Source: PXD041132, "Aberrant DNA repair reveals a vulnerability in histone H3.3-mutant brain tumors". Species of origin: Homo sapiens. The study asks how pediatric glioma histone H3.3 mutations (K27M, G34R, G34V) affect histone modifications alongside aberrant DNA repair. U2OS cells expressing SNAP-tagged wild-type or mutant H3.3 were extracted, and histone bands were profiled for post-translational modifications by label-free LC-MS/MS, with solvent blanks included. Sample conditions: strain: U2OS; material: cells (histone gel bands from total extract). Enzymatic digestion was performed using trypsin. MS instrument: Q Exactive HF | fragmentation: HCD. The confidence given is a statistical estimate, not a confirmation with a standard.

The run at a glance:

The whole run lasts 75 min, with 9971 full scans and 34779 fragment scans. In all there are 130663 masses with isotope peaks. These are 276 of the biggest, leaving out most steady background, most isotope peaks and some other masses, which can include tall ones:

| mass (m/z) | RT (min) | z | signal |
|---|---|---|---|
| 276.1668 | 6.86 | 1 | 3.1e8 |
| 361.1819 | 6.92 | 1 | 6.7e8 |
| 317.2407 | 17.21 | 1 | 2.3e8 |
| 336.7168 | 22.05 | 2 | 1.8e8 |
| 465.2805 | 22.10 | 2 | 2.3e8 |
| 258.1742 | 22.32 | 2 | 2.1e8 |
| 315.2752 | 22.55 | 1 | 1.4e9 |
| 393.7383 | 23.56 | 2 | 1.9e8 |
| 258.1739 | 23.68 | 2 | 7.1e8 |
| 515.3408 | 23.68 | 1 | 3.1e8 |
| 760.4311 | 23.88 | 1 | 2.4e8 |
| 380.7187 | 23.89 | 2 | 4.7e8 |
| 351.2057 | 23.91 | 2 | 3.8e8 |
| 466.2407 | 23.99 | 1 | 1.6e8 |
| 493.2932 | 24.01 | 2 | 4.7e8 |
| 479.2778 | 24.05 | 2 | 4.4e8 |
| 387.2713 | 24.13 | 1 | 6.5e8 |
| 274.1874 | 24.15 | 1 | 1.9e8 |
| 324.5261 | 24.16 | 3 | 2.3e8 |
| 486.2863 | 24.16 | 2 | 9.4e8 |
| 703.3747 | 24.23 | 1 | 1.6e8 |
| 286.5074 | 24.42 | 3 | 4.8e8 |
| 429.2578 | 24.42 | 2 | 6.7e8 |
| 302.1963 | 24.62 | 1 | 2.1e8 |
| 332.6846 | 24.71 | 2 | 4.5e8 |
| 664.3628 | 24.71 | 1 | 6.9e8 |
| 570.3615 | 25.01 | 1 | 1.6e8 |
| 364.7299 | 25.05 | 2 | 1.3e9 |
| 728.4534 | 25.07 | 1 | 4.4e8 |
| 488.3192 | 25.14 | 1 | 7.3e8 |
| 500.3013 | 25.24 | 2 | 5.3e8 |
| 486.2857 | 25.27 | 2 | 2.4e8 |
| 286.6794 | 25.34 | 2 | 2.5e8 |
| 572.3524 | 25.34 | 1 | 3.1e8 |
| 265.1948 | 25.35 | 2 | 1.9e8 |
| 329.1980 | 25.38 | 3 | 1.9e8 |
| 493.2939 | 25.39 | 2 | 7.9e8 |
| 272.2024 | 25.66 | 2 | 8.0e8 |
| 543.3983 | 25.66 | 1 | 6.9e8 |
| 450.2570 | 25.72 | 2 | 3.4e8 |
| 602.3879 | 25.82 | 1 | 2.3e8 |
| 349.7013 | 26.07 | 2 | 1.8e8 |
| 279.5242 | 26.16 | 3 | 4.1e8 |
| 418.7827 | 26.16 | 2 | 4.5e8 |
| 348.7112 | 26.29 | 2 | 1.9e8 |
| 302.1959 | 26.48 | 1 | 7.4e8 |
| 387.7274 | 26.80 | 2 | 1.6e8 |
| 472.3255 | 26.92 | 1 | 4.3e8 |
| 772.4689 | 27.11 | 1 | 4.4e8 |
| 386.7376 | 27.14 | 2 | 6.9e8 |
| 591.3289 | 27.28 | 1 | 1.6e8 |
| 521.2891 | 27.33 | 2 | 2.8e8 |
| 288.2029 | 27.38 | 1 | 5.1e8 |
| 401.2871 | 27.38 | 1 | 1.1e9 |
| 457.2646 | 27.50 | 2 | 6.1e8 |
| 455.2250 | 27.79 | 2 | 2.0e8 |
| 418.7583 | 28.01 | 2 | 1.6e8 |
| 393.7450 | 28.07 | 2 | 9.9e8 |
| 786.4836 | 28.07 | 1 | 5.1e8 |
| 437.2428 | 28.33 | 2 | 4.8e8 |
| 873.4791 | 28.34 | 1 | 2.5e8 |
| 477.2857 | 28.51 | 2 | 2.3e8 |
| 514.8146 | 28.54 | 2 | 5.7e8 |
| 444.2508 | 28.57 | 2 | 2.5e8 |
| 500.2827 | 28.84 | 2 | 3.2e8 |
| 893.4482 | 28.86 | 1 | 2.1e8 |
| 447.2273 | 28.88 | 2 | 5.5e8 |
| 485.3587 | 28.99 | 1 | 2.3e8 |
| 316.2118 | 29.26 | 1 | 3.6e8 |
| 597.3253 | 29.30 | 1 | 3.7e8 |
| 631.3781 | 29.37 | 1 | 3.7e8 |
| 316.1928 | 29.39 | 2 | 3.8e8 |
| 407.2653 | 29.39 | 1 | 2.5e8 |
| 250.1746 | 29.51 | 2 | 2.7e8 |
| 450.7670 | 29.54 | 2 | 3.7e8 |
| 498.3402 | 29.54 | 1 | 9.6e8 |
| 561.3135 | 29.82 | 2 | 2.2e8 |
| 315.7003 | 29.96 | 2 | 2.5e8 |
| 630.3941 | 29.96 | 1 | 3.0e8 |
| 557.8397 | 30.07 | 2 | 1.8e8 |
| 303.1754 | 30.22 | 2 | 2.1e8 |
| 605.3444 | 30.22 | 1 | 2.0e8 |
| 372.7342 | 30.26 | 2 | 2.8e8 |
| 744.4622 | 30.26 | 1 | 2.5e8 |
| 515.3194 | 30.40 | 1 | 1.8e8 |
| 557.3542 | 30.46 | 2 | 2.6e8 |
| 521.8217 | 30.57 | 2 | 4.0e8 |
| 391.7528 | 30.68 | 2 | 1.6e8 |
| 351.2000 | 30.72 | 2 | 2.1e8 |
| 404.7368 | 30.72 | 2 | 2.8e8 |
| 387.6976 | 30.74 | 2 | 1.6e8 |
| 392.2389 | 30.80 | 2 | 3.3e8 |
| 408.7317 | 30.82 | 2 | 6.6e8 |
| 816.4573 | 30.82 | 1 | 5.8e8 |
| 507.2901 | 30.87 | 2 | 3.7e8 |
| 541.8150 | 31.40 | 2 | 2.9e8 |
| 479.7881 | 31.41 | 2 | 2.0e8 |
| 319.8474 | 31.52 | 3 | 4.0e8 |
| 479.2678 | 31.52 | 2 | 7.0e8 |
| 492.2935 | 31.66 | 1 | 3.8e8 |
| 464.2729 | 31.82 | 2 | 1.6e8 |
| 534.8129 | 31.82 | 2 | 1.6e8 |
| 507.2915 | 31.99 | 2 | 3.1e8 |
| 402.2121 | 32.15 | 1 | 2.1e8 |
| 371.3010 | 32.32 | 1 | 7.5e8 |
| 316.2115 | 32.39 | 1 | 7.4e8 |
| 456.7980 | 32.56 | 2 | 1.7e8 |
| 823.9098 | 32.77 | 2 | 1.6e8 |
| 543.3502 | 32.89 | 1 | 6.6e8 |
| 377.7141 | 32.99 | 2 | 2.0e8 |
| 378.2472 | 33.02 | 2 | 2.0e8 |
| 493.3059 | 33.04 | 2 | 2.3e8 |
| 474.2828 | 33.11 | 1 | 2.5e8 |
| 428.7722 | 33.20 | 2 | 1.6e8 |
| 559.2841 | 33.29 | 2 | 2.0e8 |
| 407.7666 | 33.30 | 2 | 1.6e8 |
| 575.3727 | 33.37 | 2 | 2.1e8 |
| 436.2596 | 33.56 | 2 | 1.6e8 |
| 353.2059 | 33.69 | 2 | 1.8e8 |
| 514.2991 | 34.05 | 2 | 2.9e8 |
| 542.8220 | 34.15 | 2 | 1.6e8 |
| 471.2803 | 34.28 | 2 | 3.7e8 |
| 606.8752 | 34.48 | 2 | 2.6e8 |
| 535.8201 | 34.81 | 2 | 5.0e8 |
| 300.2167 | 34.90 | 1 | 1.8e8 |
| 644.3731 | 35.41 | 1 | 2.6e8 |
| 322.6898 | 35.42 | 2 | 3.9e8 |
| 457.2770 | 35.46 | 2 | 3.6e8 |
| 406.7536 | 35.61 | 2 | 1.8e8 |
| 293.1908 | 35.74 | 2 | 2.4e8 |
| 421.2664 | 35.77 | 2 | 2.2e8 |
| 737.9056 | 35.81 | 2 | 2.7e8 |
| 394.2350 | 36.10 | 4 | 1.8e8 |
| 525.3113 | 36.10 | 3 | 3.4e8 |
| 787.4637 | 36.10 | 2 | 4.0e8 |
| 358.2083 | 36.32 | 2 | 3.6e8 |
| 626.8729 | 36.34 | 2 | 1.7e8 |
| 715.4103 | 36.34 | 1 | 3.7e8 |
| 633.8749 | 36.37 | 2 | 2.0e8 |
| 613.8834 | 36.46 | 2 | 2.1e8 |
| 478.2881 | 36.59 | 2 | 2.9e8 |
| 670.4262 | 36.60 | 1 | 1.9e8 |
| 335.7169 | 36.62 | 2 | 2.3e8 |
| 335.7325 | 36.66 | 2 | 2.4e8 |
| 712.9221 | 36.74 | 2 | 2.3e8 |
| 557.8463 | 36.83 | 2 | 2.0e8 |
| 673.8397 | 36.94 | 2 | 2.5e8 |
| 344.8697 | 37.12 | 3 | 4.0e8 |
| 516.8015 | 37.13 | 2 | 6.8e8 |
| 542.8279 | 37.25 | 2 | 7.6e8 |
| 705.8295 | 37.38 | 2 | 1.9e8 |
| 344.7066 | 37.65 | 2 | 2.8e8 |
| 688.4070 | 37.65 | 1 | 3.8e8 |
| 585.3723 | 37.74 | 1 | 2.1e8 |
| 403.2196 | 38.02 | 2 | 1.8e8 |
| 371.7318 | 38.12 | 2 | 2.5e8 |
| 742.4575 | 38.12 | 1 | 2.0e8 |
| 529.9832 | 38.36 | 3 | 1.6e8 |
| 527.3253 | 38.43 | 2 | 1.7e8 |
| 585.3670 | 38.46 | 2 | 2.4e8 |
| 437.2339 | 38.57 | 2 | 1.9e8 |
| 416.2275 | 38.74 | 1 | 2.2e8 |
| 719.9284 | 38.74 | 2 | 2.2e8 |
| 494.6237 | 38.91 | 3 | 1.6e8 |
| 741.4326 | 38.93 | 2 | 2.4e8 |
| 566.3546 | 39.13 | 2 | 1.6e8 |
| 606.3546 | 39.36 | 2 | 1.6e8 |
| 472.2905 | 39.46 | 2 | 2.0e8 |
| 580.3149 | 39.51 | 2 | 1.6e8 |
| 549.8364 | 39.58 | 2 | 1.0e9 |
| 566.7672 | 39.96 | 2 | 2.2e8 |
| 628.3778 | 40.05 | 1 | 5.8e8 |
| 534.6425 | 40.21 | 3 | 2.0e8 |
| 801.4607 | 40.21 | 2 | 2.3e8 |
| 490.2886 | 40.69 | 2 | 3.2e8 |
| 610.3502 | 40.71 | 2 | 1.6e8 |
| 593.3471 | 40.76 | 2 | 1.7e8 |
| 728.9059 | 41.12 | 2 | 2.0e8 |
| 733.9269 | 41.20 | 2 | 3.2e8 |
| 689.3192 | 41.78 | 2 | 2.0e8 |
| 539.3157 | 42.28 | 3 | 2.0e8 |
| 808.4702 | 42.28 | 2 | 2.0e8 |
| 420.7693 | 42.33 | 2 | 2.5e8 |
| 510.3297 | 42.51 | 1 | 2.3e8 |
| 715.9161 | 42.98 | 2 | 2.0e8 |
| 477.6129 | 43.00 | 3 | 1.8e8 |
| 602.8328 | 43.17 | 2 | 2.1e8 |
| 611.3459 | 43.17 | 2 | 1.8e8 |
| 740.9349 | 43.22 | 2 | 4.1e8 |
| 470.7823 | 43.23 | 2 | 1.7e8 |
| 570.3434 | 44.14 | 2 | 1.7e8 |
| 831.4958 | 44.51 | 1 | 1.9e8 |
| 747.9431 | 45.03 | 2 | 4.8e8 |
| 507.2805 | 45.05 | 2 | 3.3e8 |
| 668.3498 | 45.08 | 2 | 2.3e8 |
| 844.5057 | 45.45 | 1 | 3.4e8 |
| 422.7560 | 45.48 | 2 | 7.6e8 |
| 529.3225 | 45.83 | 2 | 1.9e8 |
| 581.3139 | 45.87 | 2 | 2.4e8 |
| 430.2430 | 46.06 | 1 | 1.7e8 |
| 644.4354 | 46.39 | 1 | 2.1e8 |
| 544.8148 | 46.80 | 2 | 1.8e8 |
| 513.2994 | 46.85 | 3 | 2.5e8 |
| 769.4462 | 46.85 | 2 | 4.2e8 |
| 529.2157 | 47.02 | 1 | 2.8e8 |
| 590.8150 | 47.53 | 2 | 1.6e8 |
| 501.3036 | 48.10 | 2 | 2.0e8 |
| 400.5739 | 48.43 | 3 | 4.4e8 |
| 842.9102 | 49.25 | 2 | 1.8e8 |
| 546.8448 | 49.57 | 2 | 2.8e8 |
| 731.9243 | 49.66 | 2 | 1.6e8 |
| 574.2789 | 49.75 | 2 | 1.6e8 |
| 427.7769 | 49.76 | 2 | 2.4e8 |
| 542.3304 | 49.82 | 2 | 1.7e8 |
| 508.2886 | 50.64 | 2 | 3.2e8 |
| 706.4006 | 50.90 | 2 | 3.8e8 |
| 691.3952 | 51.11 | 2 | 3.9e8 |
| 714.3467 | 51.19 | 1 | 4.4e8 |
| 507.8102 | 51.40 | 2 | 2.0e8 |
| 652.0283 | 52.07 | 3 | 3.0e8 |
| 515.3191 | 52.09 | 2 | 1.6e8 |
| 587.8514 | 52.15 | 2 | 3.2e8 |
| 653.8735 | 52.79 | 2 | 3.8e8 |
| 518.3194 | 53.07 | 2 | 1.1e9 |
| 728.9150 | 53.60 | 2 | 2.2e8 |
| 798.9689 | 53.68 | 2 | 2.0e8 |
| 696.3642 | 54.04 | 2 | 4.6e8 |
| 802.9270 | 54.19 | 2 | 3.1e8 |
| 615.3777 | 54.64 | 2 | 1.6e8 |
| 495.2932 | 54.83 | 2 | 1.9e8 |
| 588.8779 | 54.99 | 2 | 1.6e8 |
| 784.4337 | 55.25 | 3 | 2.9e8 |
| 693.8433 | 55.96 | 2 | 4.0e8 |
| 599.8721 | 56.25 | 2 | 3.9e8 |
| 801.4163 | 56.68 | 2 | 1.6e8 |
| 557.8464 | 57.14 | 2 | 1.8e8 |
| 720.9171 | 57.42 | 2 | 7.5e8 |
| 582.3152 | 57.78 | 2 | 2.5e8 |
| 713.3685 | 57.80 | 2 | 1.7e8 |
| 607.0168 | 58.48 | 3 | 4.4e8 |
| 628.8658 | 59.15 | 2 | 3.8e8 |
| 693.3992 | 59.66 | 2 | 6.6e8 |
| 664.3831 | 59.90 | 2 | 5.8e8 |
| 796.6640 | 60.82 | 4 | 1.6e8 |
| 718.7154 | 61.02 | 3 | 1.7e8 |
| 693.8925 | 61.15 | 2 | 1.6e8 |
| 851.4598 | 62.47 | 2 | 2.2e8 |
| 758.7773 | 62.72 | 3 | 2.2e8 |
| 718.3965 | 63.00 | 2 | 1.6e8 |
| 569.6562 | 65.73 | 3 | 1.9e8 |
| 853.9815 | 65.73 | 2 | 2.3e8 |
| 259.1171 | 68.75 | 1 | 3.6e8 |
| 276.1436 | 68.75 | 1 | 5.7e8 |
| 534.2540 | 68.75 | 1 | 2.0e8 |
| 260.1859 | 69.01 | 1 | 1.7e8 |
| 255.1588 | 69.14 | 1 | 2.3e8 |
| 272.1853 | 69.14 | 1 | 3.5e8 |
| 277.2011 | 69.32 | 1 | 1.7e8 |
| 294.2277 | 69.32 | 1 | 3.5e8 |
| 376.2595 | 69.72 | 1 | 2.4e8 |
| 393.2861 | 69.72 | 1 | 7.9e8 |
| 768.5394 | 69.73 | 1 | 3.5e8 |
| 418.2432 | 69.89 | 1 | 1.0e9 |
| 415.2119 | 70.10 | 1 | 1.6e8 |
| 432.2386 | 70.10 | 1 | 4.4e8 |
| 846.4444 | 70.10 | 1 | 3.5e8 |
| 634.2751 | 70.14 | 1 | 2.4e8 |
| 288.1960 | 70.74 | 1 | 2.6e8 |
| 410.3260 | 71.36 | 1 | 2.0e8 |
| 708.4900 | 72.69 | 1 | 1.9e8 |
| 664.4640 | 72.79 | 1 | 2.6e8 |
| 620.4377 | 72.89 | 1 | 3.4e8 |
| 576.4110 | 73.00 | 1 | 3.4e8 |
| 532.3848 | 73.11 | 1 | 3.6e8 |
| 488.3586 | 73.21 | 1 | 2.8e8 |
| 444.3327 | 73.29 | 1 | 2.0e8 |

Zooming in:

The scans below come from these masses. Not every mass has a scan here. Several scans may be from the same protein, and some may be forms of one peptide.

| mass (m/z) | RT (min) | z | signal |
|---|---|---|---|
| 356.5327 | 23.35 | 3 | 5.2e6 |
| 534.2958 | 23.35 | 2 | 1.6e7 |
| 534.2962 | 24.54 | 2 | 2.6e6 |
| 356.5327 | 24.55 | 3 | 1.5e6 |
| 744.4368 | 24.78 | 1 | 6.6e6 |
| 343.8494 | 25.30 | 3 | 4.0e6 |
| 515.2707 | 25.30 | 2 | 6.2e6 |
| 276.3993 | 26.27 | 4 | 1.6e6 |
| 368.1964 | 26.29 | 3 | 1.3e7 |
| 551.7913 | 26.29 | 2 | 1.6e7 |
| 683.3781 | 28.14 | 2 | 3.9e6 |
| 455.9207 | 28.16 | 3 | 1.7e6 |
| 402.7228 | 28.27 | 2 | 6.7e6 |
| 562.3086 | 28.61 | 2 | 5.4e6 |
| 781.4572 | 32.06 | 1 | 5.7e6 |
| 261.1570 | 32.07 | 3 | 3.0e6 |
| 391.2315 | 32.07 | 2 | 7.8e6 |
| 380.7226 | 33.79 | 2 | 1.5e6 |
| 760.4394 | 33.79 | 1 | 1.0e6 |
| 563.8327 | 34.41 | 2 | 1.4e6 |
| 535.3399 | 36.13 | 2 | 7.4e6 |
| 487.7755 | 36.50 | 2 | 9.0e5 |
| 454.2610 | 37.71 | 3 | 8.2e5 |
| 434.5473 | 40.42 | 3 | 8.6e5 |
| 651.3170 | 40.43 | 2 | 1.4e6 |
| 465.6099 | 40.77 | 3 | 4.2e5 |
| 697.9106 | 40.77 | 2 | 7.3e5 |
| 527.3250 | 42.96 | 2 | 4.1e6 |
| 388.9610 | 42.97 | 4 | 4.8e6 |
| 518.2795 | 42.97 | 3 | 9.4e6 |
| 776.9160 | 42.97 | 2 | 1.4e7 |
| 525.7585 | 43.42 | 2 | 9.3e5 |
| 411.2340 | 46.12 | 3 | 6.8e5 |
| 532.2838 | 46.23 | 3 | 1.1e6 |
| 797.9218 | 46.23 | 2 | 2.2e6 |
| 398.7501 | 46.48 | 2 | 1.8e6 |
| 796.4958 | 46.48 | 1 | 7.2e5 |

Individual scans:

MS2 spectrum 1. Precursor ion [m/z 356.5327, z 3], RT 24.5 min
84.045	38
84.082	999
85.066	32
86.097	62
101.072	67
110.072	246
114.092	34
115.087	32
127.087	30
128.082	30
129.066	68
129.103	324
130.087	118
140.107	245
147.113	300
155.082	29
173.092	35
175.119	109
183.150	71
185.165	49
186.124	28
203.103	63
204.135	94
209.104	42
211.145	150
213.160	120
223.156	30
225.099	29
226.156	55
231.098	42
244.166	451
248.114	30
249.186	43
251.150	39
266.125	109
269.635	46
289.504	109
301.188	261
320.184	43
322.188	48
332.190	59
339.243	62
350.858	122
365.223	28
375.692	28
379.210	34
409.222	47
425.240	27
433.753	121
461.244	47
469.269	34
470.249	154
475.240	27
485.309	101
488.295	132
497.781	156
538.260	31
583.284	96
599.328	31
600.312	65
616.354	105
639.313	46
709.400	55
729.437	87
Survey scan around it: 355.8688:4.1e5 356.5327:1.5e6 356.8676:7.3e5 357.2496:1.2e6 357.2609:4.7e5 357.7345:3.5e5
Peptide candidates: {"KTESHK(prop)PGK": 0.90}
Assigned peaks: Imm-E-18 at 84.05 | Imm-K-17 at 84.08 | Imm-H at 110.07 | y1-18 at 129.10 | y1-17 at 130.09 | y1 at 147.11 | y2-18 at 186.12 | y2 at 204.14 | y3 at 301.19 | p-17^3 at 350.86 | b6-17^2 at 375.69 | SHK(prop) internal at 409.22 | b8^2 at 461.24 | y8^2 at 470.25 | y4 at 485.31 | ESHK(prop) internal at 538.26 | b5 at 583.28 | y6 at 709.40

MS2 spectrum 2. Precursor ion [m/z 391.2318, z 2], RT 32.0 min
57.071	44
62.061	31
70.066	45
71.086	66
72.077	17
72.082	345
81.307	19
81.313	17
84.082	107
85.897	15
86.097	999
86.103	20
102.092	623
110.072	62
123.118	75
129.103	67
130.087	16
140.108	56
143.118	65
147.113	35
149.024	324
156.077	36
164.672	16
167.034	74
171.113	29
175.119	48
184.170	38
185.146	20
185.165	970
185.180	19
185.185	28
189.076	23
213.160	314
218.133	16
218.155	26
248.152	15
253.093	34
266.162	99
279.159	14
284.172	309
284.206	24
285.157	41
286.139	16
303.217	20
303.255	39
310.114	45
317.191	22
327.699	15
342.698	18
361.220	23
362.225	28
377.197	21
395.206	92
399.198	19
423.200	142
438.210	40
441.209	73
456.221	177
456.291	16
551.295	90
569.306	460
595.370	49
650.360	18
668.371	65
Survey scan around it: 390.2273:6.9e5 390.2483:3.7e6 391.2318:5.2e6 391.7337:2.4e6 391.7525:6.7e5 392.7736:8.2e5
Peptide candidates: {"LVIGDHK": 0.99}
Assigned peaks: Imm-V at 72.08 | Imm-K-17 at 84.08 | Imm-L/I at 86.10 | Imm-H at 110.07 | y1-18 at 129.10 | y1-17 at 130.09 | IG-28 internal at 143.12 | y1 at 147.11 | IG internal at 171.11 | a2 at 185.17 | b2 at 213.16 | DH internal at 253.09 | y2-18 at 266.16 | y2 at 284.17 | y5^2 at 285.16 | IGD internal at 286.14 | GDH internal at 310.11 | y3 at 399.20 | IGDH internal at 423.20 | y4-18 at 438.21 | y4 at 456.22 | y5-18 at 551.30 | y5 at 569.31 | y6-18 at 650.36 | y6 at 668.37

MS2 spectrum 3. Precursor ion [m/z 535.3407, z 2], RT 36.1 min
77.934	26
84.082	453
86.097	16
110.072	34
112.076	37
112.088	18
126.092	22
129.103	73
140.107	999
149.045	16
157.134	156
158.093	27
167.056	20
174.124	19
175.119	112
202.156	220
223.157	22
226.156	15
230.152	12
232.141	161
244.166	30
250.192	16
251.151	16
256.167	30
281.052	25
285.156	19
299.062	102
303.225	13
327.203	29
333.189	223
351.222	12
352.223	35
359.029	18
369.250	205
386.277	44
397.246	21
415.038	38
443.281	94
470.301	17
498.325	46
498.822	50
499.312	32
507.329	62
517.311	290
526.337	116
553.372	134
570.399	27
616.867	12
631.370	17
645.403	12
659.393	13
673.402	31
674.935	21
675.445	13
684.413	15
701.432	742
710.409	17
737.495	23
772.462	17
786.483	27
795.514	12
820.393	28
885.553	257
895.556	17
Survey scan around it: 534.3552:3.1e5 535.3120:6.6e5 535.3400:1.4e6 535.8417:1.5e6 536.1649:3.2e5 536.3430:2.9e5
Peptide candidates: unassigned

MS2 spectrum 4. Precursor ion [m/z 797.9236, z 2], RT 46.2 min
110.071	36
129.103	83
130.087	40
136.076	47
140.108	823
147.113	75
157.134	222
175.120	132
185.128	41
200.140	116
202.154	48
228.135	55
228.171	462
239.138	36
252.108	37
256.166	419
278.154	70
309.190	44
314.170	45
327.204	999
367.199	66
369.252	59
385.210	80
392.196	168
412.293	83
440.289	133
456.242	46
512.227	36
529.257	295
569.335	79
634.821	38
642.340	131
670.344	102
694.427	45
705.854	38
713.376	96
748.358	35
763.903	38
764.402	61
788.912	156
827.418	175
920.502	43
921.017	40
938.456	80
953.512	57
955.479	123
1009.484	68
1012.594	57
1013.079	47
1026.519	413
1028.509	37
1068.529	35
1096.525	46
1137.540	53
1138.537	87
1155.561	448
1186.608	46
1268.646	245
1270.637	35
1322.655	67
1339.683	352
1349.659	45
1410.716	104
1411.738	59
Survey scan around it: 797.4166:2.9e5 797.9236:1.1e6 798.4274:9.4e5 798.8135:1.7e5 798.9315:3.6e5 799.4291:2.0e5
Peptide candidates: {"K(prop)AALEAQNALHNMK": 0.90}
Assigned peaks: Imm-H at 110.07 | y1-18 at 129.10 | y1-17 at 130.09 | y1 at 147.11 | a1 at 157.13 | AL internal at 185.13 | a2 at 228.17 | b2-17 at 239.14 | HN internal at 252.11 | b2 at 256.17 | y2 at 278.15 | b3-18 at 309.19 | ALE internal at 314.17 | b3 at 327.20 | AALE internal at 385.21 | y3 at 392.20 | a4 at 412.29 | b4 at 440.29 | y4-17 at 512.23 | y4 at 529.26 | b5 at 569.34 | y11^2 at 634.82 | y5 at 642.34 | y12^2 at 670.34 | y6 at 713.38 | p-18^2 at 788.91 | y7 at 827.42 | y8-17 at 938.46 | b9 at 953.51 | y8 at 955.48 | y9-17 at 1009.48 | y9 at 1026.52 | y10-18 at 1137.54 | y10-17 at 1138.54 | y10 at 1155.56 | y11 at 1268.65 | y12-17 at 1322.66 | y12 at 1339.68 | y13 at 1410.72

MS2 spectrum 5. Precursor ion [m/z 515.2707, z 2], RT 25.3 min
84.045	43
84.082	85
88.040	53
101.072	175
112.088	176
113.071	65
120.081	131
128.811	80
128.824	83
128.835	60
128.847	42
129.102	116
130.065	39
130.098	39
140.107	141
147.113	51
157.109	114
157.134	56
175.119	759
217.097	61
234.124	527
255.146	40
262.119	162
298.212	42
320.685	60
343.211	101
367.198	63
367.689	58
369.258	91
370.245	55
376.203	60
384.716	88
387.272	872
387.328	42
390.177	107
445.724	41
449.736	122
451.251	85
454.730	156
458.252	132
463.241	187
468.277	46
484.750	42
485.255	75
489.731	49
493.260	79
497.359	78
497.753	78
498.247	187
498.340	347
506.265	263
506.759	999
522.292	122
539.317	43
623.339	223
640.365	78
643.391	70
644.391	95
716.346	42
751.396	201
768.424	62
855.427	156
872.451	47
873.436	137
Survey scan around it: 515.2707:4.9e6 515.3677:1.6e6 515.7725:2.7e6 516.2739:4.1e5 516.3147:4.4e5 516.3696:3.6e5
Peptide candidates: {"NFQTAHRR": 0.99}
Assigned peaks: Imm-Q-17 at 84.05 | Imm-Q at 101.07 | Imm-R-17 at 112.09 | Imm-F at 120.08 | y1-18 at 157.11 | y1 at 175.12 | a2 at 234.12 | b2 at 262.12 | y5^2 at 320.69 | y6-17^2 at 376.20 | y6^2 at 384.72 | b3 at 390.18 | y7-17^2 at 449.74 | y3-17 at 451.25 | y7^2 at 458.25 | y3 at 468.28 | p-18^2 at 506.27 | p-17^2 at 506.76 | y4-17 at 522.29 | y4 at 539.32 | y5-17 at 623.34 | y5 at 640.37 | y6-17 at 751.40 | y6 at 768.42 | b7 at 855.43

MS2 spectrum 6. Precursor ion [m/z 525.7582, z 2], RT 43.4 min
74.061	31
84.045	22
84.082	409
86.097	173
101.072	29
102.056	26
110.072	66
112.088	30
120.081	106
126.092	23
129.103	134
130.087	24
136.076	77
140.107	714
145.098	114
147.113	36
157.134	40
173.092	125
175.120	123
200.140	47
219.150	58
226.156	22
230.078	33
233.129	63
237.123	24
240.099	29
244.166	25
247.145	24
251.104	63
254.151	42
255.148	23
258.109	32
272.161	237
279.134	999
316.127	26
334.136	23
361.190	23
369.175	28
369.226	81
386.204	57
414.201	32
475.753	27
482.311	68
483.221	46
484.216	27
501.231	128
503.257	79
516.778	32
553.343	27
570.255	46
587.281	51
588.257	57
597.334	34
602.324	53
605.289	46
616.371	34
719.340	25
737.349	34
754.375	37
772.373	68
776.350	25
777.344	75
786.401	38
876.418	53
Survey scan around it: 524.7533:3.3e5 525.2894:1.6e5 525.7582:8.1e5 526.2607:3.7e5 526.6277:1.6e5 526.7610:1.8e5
Peptide candidates: {"SK(prop)NDSK(prop)PY": 0.90}
Assigned peaks: Imm-Y at 136.08 | a2 at 244.17 | b2-18 at 254.15 | b2 at 272.16 | y2 at 279.13 | b3-17 at 369.18 | b3 at 386.20 | K(prop)ND internal at 414.20 | b4-18 at 483.22 | b4 at 501.23 | b5-18 at 570.26 | b5 at 588.26 | b6-18 at 754.38

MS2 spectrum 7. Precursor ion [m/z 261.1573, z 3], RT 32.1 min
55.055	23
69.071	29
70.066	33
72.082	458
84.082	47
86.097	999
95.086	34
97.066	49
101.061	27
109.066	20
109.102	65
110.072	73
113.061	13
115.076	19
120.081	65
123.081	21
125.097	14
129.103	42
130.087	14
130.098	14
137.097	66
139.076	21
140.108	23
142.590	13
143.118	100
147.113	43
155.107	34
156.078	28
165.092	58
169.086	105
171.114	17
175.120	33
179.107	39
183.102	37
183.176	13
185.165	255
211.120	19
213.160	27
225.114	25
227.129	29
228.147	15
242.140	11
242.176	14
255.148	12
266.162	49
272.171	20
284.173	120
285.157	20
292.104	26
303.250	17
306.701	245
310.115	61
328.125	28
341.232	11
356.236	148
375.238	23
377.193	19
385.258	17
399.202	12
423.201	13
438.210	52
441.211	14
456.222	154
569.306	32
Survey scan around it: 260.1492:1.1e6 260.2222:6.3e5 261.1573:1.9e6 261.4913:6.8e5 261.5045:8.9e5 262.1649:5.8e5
The same neutral mass as scan 2, in a different charge state and at about the same time. Recurring here: scan 2's b2, y1, y2, y3, y4, y5 and y5^2.
Peptide candidates: {"LVIGDHK": 0.99}
Assigned peaks: Imm-V at 72.08 | Imm-K-17 at 84.08 | Imm-L/I at 86.10 | Imm-H at 110.07 | y1-18 at 129.10 | y1-17 at 130.09 | y2^2 at 142.59 | IG-28 internal at 143.12 | y1 at 147.11 | IG internal at 171.11 | a2 at 185.17 | b2 at 213.16 | y2-18 at 266.16 | y2 at 284.17 | y5^2 at 285.16 | GDH internal at 310.12 | y3 at 399.20 | IGDH internal at 423.20 | y4-18 at 438.21 | y4 at 456.22 | y5 at 569.31

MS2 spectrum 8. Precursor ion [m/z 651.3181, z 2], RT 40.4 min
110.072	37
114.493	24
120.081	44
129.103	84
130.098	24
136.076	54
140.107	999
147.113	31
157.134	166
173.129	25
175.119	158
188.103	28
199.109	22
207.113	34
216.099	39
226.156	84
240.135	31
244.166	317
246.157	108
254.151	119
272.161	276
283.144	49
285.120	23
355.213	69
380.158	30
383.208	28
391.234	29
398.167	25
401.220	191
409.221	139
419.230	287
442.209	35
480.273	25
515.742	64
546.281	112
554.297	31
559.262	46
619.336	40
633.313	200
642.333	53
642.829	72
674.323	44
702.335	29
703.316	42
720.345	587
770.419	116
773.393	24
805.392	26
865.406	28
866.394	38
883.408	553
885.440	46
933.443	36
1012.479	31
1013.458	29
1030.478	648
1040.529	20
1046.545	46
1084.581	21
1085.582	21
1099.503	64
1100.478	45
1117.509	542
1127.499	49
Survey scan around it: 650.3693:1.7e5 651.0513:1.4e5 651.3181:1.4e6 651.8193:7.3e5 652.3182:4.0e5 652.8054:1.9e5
Peptide candidates: {"K(prop)SFYSSHYAR": 0.85, "(prop)-KSFYSSHYAR": 0.05}
Too few site-determining ions to place the modification firmly.
Assigned peaks, assuming the first: Imm-H at 110.07 | Imm-F at 120.08 | Imm-Y at 136.08 | a1 at 157.13 | y1 at 175.12 | a2 at 244.17 | y2 at 246.16 | b2-18 at 254.15 | b2 at 272.16 | a3 at 391.23 | b3-18 at 401.22 | y3 at 409.22 | b3 at 419.23 | y7^2 at 442.21 | y8^2 at 515.74 | y4 at 546.28 | y9^2 at 559.26 | y5 at 633.31 | y6-18 at 702.34 | y6-17 at 703.32 | y6 at 720.35 | y7 at 883.41 | y8-17 at 1013.46 | y8 at 1030.48 | y9-18 at 1099.50 | y9-17 at 1100.48 | y9 at 1117.51

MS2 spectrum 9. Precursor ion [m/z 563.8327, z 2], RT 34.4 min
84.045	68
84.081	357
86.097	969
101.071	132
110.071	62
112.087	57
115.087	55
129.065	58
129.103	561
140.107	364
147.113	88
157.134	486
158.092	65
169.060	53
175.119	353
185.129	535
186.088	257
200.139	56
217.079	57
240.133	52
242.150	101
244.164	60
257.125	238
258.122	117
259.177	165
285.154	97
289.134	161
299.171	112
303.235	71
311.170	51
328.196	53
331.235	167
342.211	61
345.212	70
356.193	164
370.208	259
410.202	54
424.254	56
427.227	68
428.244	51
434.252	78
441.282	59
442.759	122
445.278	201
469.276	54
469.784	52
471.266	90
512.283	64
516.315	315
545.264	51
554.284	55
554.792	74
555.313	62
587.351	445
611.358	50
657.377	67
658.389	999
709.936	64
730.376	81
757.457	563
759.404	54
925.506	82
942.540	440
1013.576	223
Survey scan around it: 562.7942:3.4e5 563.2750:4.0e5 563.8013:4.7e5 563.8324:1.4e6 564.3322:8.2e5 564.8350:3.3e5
Peptide candidates: {"IAGQVAAANK(prop)K": 0.90}
Assigned peaks: Imm-Q-17 at 84.05 | Imm-K-17 at 84.08 | Imm-L/I at 86.10 | Imm-Q at 101.07 | AG internal at 129.07 | y1-18 at 129.10 | y1 at 147.11 | a2 at 157.13 | GQ-28 internal at 158.09 | b2 at 185.13 | GQ internal at 186.09 | b3 at 242.15 | AGQ internal at 257.13 | GQV internal at 285.15 | NK(prop) internal at 299.17 | y2 at 331.24 | a4 at 342.21 | AGQV internal at 356.19 | b4 at 370.21 | a5 at 441.28 | y3 at 445.28 | b5 at 469.28 | y4 at 516.32 | y5 at 587.35 | b7 at 611.36 | y6 at 658.39 | y7 at 757.46 | y9-17 at 925.51 | y9 at 942.54 | y10 at 1013.58

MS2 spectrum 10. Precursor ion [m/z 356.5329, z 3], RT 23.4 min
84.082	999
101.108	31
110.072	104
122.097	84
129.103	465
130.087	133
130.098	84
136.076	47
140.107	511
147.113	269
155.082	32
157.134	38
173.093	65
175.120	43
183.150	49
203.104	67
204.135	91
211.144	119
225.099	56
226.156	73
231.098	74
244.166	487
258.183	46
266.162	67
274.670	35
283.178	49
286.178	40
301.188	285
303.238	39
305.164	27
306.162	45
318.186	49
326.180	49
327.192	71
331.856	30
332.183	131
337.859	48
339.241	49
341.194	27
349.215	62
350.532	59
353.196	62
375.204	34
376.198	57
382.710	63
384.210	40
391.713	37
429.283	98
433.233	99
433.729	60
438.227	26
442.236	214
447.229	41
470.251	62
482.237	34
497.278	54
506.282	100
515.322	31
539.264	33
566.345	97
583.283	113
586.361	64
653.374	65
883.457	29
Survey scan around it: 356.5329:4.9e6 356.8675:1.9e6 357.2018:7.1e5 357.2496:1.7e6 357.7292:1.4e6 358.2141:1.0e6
Same precursor as scan 1. A modification may sit on another residue here, which would move the fragments between the two sites. Shared peaks include scan 1's y1, y2 and y3.
Peptide candidates: {"K(prop)TESHKPGK": 0.90}
Assigned peaks: Imm-K-17 at 84.08 | Imm-K at 101.11 | Imm-H at 110.07 | y1-18 at 129.10 | y1-17 at 130.09 | y1 at 147.11 | a1 at 157.13 | y2 at 204.14 | a2 at 258.18 | y3-18 at 283.18 | b2 at 286.18 | y3 at 301.19 | y6-18^2 at 318.19 | y6^2 at 327.19 | p-18^3 at 350.53 | SHK internal at 353.20 | b6-18^2 at 375.20 | y7-18^2 at 382.71 | b6^2 at 384.21 | y7^2 at 391.71 | y4 at 429.28 | y8-18^2 at 433.23 | y8^2 at 442.24 | ESHK internal at 482.24 | y5 at 566.35 | y6 at 653.37 | y8 at 883.46

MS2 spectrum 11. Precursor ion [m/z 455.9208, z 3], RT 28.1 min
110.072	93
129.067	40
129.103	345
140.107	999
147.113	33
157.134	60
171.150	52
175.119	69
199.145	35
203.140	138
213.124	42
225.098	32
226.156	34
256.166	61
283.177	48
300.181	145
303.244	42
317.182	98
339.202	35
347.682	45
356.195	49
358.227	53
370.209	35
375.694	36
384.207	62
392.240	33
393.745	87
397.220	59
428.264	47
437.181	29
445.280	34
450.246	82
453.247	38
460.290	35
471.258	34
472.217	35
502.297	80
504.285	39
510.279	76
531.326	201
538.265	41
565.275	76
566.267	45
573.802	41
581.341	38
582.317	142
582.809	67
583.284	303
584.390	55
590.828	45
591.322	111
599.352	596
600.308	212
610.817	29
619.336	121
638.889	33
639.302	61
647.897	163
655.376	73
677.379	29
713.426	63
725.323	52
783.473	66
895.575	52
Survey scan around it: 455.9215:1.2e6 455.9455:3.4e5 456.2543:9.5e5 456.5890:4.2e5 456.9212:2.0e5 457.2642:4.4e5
Against scan 10, the neutral mass is about 298.16 Da heavier. Recurring here: scan 10's b6^2. Shifted by that mass: scan 10's y1 to 445.28 (y3 here), y2 to 502.30 (y4 here), y3 to 599.35 (y5 here).
Peptide candidates: {"KTESHK(prop)PGKNK(prop)": 0.85}
Assigned peaks: Imm-H at 110.07 | y1 at 203.14 | b2-17 at 213.12 | PGK internal at 283.18 | y5^2 at 300.18 | y2 at 317.18 | K(prop)PG internal at 339.20 | b6-17^2 at 375.69 | b6^2 at 384.21 | y6^2 at 392.24 | PGKN internal at 397.22 | y3 at 445.28 | p-17^3 at 450.25 | y4 at 502.30 | y8^2 at 504.29 | ESHK(prop) internal at 538.27 | b5-18 at 565.28 | b10-17^2 at 573.80 | b10^2 at 582.32 | b5 at 583.28 | y5 at 599.35 | y10-17^2 at 610.82 | y10^2 at 619.34 | y6 at 783.47

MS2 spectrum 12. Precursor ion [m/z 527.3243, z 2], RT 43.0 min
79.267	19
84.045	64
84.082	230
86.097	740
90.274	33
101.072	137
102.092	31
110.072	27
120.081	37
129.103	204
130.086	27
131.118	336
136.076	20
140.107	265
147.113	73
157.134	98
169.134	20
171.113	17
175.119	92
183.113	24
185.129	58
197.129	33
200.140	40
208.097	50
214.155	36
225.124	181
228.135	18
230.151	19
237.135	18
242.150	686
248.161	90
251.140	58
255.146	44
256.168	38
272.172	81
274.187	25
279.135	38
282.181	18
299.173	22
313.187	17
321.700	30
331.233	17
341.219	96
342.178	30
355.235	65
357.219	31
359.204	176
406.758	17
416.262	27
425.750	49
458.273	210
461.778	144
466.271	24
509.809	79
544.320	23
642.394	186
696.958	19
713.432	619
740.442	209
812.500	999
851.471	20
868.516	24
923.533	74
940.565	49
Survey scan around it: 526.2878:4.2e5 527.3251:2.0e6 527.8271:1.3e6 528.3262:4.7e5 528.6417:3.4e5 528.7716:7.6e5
Peptide candidates: {"LQVAK(prop)VSPR": 0.90}
Assigned peaks: Imm-Q-17 at 84.05 | Imm-L/I at 86.10 | Imm-Q at 101.07 | VA internal at 171.11 | y1 at 175.12 | QV-28 internal at 200.14 | a2 at 214.16 | b2-17 at 225.12 | QV internal at 228.14 | b2 at 242.15 | y2-17 at 255.15 | AK(prop) internal at 256.17 | y2 at 272.17 | QVA internal at 299.17 | y5-17^2 at 313.19 | y5^2 at 321.70 | b3 at 341.22 | y3-17 at 342.18 | VAK(prop) internal at 355.24 | y6^2 at 357.22 | y3 at 359.20 | y7^2 at 406.76 | y4 at 458.27 | y8-18^2 at 461.78 | y5 at 642.39 | y6 at 713.43 | y7 at 812.50 | y8-17 at 923.53 | y8 at 940.57

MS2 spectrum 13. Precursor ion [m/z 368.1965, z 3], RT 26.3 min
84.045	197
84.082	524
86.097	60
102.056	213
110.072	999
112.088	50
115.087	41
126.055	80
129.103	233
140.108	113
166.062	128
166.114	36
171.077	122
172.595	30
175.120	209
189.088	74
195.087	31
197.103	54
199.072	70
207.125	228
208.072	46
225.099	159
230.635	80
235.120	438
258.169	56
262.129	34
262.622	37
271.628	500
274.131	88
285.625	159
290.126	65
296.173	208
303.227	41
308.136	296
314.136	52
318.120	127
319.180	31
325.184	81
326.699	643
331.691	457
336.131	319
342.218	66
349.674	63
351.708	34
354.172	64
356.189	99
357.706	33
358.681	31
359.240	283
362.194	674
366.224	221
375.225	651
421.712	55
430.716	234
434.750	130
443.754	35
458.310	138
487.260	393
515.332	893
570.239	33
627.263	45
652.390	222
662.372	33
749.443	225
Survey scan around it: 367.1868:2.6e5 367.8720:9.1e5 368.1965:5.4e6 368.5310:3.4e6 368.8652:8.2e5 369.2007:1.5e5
Peptide candidates: {"ESHPHGVK(prop)R": 0.90}
Assigned peaks: Imm-E-18 at 84.05 | a1 at 102.06 | Imm-H at 110.07 | Imm-R-17 at 112.09 | y1 at 175.12 | a2 at 189.09 | HG internal at 195.09 | SH-28 internal at 197.10 | b2-18 at 199.07 | HP-28 internal at 207.13 | SH internal at 225.10 | HP internal at 235.12 | y4^2 at 258.17 | b5-18^2 at 285.63 | y7^3 at 296.17 | b6-18^2 at 314.14 | y8^3 at 325.18 | y5^2 at 326.70 | b3-18 at 336.13 | y2-17 at 342.22 | y2 at 359.24 | p-18^3 at 362.19 | y6^2 at 375.23 | y7^2 at 443.75 | y3 at 458.31 | y4 at 515.33 | b5-18 at 570.24 | b6-18 at 627.26 | y5 at 652.39 | y6 at 749.44

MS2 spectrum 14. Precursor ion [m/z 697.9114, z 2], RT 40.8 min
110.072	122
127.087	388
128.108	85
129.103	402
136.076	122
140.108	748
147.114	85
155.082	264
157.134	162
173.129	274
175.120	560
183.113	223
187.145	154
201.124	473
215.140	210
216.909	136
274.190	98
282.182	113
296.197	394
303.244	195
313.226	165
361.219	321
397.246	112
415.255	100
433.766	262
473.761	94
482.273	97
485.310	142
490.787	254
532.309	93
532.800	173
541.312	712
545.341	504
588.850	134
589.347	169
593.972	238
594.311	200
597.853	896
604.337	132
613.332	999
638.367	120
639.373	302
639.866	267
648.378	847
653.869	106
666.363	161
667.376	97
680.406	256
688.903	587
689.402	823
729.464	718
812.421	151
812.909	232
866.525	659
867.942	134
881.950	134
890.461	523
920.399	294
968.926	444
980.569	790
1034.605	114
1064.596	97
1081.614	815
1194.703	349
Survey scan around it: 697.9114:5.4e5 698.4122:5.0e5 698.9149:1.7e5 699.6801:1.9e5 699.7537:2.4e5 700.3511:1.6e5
Peptide candidates: {"VTLTNHK(prop)K(prop)SVR": 0.90}
Assigned peaks: Imm-H at 110.07 | a2 at 173.13 | y1 at 175.12 | b2-18 at 183.11 | TL-28 internal at 187.15 | b2 at 201.12 | TL internal at 215.14 | y2 at 274.19 | b3-18 at 296.20 | y3 at 361.22 | b4-18 at 397.25 | b4 at 415.26 | y6^2 at 433.77 | y7-17^2 at 482.27 | y7^2 at 490.79 | y8-18^2 at 532.31 | y8-17^2 at 532.80 | y8^2 at 541.31 | y4 at 545.34 | y9-18^2 at 588.85 | y9-18^2+i at 589.35 | y9^2 at 597.85 | a6 at 638.37 | y10-18^2 at 639.37 | y10-17^2 at 639.87 | y10^2 at 648.38 | b6 at 666.36 | p-18^2 at 688.90 | p-17^2 at 689.40 | y5 at 729.46 | y6 at 866.53 | y7 at 980.57 | b8 at 1034.61 | y8-17 at 1064.60 | y8 at 1081.61 | y9 at 1194.70

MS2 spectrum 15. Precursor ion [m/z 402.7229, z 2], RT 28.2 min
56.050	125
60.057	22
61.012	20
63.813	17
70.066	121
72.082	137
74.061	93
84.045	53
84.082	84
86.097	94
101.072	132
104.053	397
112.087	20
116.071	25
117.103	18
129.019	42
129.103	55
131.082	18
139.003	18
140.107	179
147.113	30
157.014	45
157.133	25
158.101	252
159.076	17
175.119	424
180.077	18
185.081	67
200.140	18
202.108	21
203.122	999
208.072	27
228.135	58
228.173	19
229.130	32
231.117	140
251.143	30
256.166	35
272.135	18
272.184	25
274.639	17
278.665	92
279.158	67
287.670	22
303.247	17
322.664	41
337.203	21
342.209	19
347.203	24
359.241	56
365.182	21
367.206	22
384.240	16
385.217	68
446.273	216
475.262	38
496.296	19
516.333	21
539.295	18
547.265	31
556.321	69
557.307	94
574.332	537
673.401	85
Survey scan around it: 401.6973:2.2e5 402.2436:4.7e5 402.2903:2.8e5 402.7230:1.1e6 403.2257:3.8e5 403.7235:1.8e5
Peptide candidates: {"MVSQALR": 0.70}
Assigned peaks: Imm-V at 72.08 | Imm-Q-17 at 84.05 | Imm-L/I at 86.10 | Imm-Q at 101.07 | Imm-M at 104.05 | Imm-R-17 at 112.09 | y1 at 175.12 | a2 at 203.12 | b2 at 231.12 | y5-18^2 at 278.67 | y5-17^2 at 279.16 | y5^2 at 287.67 | y6^2 at 337.20 | y3 at 359.24 | y5-18 at 556.32 | y5-17 at 557.31 | y5 at 574.33 | y6 at 673.40

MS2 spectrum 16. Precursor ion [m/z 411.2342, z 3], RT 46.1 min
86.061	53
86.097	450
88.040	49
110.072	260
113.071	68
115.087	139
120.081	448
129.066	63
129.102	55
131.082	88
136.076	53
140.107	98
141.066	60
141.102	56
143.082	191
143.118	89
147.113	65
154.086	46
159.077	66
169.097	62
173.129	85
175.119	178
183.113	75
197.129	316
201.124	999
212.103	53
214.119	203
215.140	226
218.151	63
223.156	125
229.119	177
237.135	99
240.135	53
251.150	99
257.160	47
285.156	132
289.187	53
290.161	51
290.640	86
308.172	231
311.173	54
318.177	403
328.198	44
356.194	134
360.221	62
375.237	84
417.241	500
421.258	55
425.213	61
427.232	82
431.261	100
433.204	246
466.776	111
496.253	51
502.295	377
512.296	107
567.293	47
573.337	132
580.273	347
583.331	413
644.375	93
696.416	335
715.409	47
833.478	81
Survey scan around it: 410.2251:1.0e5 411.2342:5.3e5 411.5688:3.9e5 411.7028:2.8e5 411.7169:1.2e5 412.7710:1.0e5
Peptide candidates: {"DLAVHIAHSLR": 0.99}
Assigned peaks: Imm-L/I at 86.10 | a1 at 88.04 | Imm-H at 110.07 | y1 at 175.12 | a2 at 201.12 | HI-28 internal at 223.16 | b2 at 229.12 | VH internal at 237.14 | HI internal at 251.15 | AVH internal at 308.17 | y3 at 375.24 | y7^2 at 417.24 | LAVH internal at 421.26 | y8^2 at 466.78 | y9^2 at 502.30 | y4 at 512.30 | y5 at 583.33 | y6 at 696.42 | y7 at 833.48

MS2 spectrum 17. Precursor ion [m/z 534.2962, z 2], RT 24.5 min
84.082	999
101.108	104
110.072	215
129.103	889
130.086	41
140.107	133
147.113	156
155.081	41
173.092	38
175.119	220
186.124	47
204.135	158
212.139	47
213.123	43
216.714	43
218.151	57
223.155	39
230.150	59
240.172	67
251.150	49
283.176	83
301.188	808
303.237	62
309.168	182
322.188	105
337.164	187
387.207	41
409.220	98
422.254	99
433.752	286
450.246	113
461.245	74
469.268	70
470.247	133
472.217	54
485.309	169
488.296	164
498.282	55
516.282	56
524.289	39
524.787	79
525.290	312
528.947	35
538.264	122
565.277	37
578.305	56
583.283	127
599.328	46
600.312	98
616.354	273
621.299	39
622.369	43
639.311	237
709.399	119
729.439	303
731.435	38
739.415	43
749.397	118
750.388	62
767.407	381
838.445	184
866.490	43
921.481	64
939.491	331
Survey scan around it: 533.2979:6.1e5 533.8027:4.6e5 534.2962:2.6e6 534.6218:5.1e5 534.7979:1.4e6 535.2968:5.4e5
The same neutral mass as scan 10, in a different charge state. A modification may sit on another residue here, which would move the fragments between the two sites. Shared peaks include that scan's y1, y2 and y3.
Peptide candidates: {"KTESHK(prop)PGK": 0.90}
Assigned peaks: Imm-K-17 at 84.08 | a1 at 101.11 | Imm-H at 110.07 | y1-18 at 129.10 | y1-17 at 130.09 | y1 at 147.11 | y2-18 at 186.12 | y2 at 204.14 | b2-18 at 212.14 | b2-17 at 213.12 | b2 at 230.15 | y3-18 at 283.18 | y3 at 301.19 | SHK(prop) internal at 409.22 | b8^2 at 461.25 | y8^2 at 470.25 | y4 at 485.31 | p-18^2 at 525.29 | ESHK(prop) internal at 538.26 | b5-18 at 565.28 | b5 at 583.28 | y5 at 622.37 | y6 at 709.40 | a6 at 739.42 | b6-18 at 749.40 | b6 at 767.41 | y7 at 838.45 | b8 at 921.48 | y8 at 939.49

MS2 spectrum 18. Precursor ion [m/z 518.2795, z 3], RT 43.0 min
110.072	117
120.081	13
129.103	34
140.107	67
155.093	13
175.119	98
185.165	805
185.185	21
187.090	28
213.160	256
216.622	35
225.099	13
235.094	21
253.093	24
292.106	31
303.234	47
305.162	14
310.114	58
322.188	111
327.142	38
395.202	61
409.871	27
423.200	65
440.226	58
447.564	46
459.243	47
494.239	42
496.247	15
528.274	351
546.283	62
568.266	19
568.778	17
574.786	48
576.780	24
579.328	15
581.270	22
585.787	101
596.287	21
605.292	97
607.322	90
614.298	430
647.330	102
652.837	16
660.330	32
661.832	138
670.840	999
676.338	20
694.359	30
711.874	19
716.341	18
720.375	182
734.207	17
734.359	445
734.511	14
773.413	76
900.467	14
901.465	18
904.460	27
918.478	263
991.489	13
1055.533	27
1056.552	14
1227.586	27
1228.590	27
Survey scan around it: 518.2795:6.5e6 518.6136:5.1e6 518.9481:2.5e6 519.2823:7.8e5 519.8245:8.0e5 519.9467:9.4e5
Against scan 7, this peptide measures about 771.37 Da heavier. The peaks in common include scan 7's b2. Shifted by that mass, divided by the ion's charge: scan 7's y1 to 918.48 (y7 here), y2 to 1055.53 (y8 here), y2^2 to 528.27 (y8^2 here), y4 to 1227.59 (y10 here), y5^2 to 670.84 (y11^2 here).
Peptide candidates: {"LVIGDHK(prop)STSHFR": 0.90}
Assigned peaks: Imm-H at 110.07 | Imm-F at 120.08 | y1 at 175.12 | a2 at 185.17 | b2 at 213.16 | SH internal at 225.10 | DH internal at 253.09 | y2-17 at 305.16 | GDH internal at 310.11 | y2 at 322.19 | IGDH internal at 423.20 | y11^3 at 447.56 | y3 at 459.24 | GDHK(prop) internal at 494.24 | y8^2 at 528.27 | y4 at 546.28 | y9-18^2 at 576.78 | y9^2 at 585.79 | y10-18^2 at 605.29 | b11-18^2 at 607.32 | y10^2 at 614.30 | y5 at 647.33 | y11-18^2 at 661.83 | y11^2 at 670.84 | y12^2 at 720.38 | y6 at 734.36 | y7-18 at 900.47 | y7 at 918.48 | y8 at 1055.53 | y10 at 1227.59 | y10+i at 1228.59

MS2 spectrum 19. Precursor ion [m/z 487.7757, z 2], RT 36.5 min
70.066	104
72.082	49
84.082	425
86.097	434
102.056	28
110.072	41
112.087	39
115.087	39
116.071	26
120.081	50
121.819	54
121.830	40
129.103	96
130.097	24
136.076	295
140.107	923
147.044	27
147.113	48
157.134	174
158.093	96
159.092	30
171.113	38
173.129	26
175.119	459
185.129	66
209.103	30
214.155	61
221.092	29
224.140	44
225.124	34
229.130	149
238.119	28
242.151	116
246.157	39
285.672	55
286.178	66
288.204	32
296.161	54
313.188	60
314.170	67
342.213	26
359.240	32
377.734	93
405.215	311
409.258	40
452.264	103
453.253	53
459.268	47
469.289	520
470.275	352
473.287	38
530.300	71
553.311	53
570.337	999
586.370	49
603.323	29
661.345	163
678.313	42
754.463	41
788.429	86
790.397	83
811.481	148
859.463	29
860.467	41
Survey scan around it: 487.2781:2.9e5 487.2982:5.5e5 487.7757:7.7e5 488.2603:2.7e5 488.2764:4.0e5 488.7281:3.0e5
Peptide candidates: {"YGK(prop)PNK(prop)R": 0.90}
Assigned peaks: Imm-P at 70.07 | Imm-R-17 at 112.09 | Imm-Y at 136.08 | y1-17 at 158.09 | y1 at 175.12 | b2 at 221.09 | y4^2 at 285.67 | y2-17 at 342.21 | y2 at 359.24 | y5^2 at 377.73 | b3 at 405.22 | y3 at 473.29 | y4-17 at 553.31 | y4 at 570.34 | y5 at 754.46 | y6 at 811.48

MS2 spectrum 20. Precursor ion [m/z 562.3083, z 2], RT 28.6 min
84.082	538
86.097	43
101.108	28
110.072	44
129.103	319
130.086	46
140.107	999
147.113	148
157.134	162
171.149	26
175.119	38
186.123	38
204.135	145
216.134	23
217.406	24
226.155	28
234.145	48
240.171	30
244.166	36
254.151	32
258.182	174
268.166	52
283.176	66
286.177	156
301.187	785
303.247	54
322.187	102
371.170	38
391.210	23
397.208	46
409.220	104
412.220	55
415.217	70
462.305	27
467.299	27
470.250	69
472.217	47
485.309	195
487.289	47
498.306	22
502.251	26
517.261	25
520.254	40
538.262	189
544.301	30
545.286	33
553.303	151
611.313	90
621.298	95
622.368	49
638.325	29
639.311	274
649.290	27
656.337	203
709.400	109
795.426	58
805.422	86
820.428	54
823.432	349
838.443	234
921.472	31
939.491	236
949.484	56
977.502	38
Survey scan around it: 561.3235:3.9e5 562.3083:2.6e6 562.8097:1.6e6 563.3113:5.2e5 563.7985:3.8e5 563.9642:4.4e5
Compared with scan 17, the neutral mass is about 56.02 Da heavier. The peaks in common include scan 17's y2, y3, y4, y5, y6, y7, y8 and y8^2. Shifted by that mass: that scan's b2 to 286.18, b5 to 639.31, b6 to 823.43, b8 to 977.50.
Peptide candidates: {"(prop)-KTESHK(prop)PGK": 0.60, "K(prop)TESHK(prop)PGK": 0.30}
Too few site-determining ions to place the modification firmly.
Assigned peaks, assuming the first: Imm-K-17 at 84.08 | Imm-K at 101.11 | Imm-H at 110.07 | y1-18 at 129.10 | y1-17 at 130.09 | y1 at 147.11 | a1 at 157.13 | y2-18 at 186.12 | y2 at 204.14 | a2 at 258.18 | b2-18 at 268.17 | y3-18 at 283.18 | b2 at 286.18 | y3 at 301.19 | HK(prop) internal at 322.19 | SHK(prop)-18 internal at 391.21 | b3-18 at 397.21 | SHK(prop) internal at 409.22 | b6^2 at 412.22 | b3 at 415.22 | y4-18 at 467.30 | y8^2 at 470.25 | y4 at 485.31 | b4 at 502.25 | ESHK(prop) internal at 538.26 | p-18^2 at 553.30 | a5 at 611.31 | b5-18 at 621.30 | y5 at 622.37 | b5 at 639.31 | y6 at 709.40 | b6-18 at 805.42 | y7-18 at 820.43 | b6 at 823.43 | y7 at 838.44 | y8-18 at 921.47 | y8 at 939.49 | b8 at 977.50

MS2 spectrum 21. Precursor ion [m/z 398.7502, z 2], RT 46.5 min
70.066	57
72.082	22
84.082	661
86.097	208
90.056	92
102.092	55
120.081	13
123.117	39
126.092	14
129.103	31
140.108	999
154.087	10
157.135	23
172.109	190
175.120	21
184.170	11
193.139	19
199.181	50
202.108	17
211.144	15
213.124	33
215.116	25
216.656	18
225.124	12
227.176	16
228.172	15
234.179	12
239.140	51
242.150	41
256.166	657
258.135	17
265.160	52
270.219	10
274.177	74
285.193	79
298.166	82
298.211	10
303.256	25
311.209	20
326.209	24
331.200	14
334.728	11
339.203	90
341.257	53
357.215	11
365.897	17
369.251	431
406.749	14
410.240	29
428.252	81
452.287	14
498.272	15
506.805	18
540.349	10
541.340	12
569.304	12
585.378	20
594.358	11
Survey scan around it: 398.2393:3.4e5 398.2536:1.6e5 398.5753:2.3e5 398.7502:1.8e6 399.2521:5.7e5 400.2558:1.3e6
Peptide candidates: {"AK(prop)IPGK(prop)A": 0.90}
Assigned peaks: Imm-P at 70.07 | Imm-L/I at 86.10 | y1 at 90.06 | a2 at 228.17 | b2-17 at 239.14 | b2 at 256.17 | y2 at 274.18 | y3 at 331.20 | PGK(prop) internal at 339.20 | a3 at 341.26 | b3 at 369.25 | y4-18 at 410.24 | y4 at 428.25 | K(prop)IPG internal at 452.29 | y5 at 541.34

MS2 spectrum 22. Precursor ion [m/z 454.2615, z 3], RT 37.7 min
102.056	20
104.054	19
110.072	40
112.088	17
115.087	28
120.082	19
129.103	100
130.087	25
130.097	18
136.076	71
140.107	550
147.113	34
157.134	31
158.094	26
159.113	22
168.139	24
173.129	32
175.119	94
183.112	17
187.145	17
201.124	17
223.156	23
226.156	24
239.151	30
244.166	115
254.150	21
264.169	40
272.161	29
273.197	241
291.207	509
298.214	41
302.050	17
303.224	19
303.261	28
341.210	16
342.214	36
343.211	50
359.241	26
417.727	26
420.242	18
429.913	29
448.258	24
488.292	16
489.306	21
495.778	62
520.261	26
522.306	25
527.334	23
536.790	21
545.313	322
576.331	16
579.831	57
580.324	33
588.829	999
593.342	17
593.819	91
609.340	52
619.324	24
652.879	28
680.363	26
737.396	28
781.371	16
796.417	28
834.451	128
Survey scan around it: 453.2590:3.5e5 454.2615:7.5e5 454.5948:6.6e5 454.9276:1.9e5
Peptide candidates: {"K(prop)SVRPGASYK(prop)R": 0.75, "(prop)-KSVRPGASYK(prop)R": 0.15}
Too few site-determining ions to place the modification firmly.
Assigned peaks, assuming the first: Imm-R-17 at 112.09 | Imm-Y at 136.08 | a1 at 157.13 | y1-17 at 158.09 | y1 at 175.12 | a2 at 244.17 | b2-18 at 254.15 | b4^2 at 264.17 | b2 at 272.16 | b6^2 at 341.21 | y2-17 at 342.21 | SVR internal at 343.21 | y2 at 359.24 | y7^2 at 417.73 | b8^2 at 420.24 | p-18^3 at 448.26 | y8^2 at 495.78 | y3 at 522.31 | b4 at 527.33 | y9^2 at 545.31 | y10-18^2 at 579.83 | y10^2 at 588.83 | y4 at 609.34 | y6 at 737.40 | y7 at 834.45

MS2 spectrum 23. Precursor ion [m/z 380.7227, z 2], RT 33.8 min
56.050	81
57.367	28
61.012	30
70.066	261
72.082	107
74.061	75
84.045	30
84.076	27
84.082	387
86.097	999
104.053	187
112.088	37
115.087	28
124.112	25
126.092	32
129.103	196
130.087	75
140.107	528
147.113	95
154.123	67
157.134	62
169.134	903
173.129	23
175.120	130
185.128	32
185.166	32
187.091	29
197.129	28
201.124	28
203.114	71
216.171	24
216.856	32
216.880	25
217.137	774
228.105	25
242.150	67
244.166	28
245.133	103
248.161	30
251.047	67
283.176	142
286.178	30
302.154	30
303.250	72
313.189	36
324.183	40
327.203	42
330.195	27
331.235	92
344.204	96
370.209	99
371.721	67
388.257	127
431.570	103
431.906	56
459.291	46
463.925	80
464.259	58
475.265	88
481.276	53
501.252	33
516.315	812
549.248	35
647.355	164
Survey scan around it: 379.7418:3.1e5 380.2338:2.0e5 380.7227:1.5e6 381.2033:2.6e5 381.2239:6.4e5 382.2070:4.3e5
Peptide candidates: {"LMGAGK(prop)K": 0.90}
Assigned peaks: Imm-K-17 at 84.08 | Imm-L/I at 86.10 | Imm-M at 104.05 | y1-18 at 129.10 | y1-17 at 130.09 | y1 at 147.11 | a2 at 217.14 | GK(prop) internal at 242.15 | b2 at 245.13 | b3 at 302.15 | AGK(prop) internal at 313.19 | y6^2 at 324.18 | y2 at 331.24 | GAGK(prop) internal at 370.21 | p-18^2 at 371.72 | y3 at 388.26 | y4 at 459.29 | y5 at 516.32 | y6 at 647.36

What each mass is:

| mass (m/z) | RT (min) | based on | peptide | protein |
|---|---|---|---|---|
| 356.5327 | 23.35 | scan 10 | K(prop)TESHKPGK | H2AC21 |
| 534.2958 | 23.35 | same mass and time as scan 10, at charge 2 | K(prop)TESHKPGK | H2AC21 |
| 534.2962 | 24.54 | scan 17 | KTESHK(prop)PGK | H2AC21 |
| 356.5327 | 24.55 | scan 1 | KTESHK(prop)PGK | H2AC21 |
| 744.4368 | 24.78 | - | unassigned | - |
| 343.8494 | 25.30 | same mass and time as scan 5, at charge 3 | NFQTAHRR | PSIP1 |
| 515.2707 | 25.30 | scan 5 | NFQTAHRR | PSIP1 |
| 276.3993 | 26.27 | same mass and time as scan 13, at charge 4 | ESHPHGVK(prop)R | SMAP |
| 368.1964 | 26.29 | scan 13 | ESHPHGVK(prop)R | SMAP |
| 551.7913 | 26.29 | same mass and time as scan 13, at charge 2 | ESHPHGVK(prop)R | SMAP |
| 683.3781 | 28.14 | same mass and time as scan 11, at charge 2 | KTESHK(prop)PGKNK(prop) | H2AC21 |
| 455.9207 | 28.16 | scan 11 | KTESHK(prop)PGKNK(prop) | H2AC21 |
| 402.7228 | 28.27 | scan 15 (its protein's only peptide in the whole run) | MVSQALR (uncertain) | F7, if the peptide is right (rests on one peptide) |
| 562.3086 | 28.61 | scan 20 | (prop)-KTESHK(prop)PGK (site uncertain) | H2AC21 |
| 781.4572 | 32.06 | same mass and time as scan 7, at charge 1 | LVIGDHK | SMAP |
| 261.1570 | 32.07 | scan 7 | LVIGDHK | SMAP |
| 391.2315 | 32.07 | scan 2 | LVIGDHK | SMAP |
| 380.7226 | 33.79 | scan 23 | LMGAGK(prop)K | SMAP |
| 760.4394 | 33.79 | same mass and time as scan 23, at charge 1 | LMGAGK(prop)K | SMAP |
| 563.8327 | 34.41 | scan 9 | IAGQVAAANK(prop)K | RPS19 |
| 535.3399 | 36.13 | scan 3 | unassigned | - |
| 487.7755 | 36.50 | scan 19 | YGK(prop)PNK(prop)R | PSIP1 (or a close relative) |
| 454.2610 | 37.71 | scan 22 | K(prop)SVRPGASYK(prop)R (site uncertain) | PPHLN1 |
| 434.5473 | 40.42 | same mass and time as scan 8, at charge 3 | K(prop)SFYSSHYAR (site uncertain) | PPHLN1 |
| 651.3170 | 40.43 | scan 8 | K(prop)SFYSSHYAR (site uncertain) | PPHLN1 |
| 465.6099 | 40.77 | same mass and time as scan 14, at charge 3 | VTLTNHK(prop)K(prop)SVR | PLRG1 |
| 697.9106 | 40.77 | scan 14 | VTLTNHK(prop)K(prop)SVR | PLRG1 |
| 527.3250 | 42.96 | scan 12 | LQVAK(prop)VSPR | C11orf68 |
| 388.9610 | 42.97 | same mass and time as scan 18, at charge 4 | LVIGDHK(prop)STSHFR | SMAP |
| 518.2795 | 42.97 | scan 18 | LVIGDHK(prop)STSHFR | SMAP |
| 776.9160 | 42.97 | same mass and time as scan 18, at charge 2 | LVIGDHK(prop)STSHFR | SMAP |
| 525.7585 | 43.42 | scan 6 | SK(prop)NDSK(prop)PY | CELF1 (or a close relative) |
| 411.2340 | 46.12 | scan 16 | DLAVHIAHSLR | AARSD1 |
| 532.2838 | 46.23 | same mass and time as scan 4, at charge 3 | K(prop)AALEAQNALHNMK | CELF1 |
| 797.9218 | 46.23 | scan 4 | K(prop)AALEAQNALHNMK | CELF1 |
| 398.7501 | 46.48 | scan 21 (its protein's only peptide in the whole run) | AK(prop)IPGK(prop)A | ZC3H18 (rests on one peptide) |
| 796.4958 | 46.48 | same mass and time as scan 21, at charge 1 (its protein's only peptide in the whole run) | AK(prop)IPGK(prop)A | ZC3H18 (rests on one peptide) |

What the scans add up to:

- Scans 1, 10, 11, 17 and 20: 2 peptides of Histone H2A type 2-B (H2AC21, Q8IUE6). These scans cover residues 120-130 of its 130 residues.
- Scans 2, 7, 13, 18 and 23: 4 peptides of Small acidic protein (SMAP, O00193). These scans cover residues 6-14, 44-50 and 56-68 of its 183 residues.
- Scans 4 and 6: 2 peptides of CUGBP Elav-like family member 1 (CELF1, Q92879). These scans cover residues 70-83 and 479-486 of its 486 residues. 1 of the peptides could also come from a close relative.
- Scans 5 and 19: 2 peptides of PC4 and SFRS1-interacting protein (PSIP1, O75475). These scans cover residues 68-74 and 293-300 of its 530 residues. 1 of the peptides could also come from a close relative.
- Scans 8 and 22: 2 peptides of Periphilin-1 (PPHLN1, Q8NEY8). These scans cover residues 109-118 and 171-181 of its 458 residues.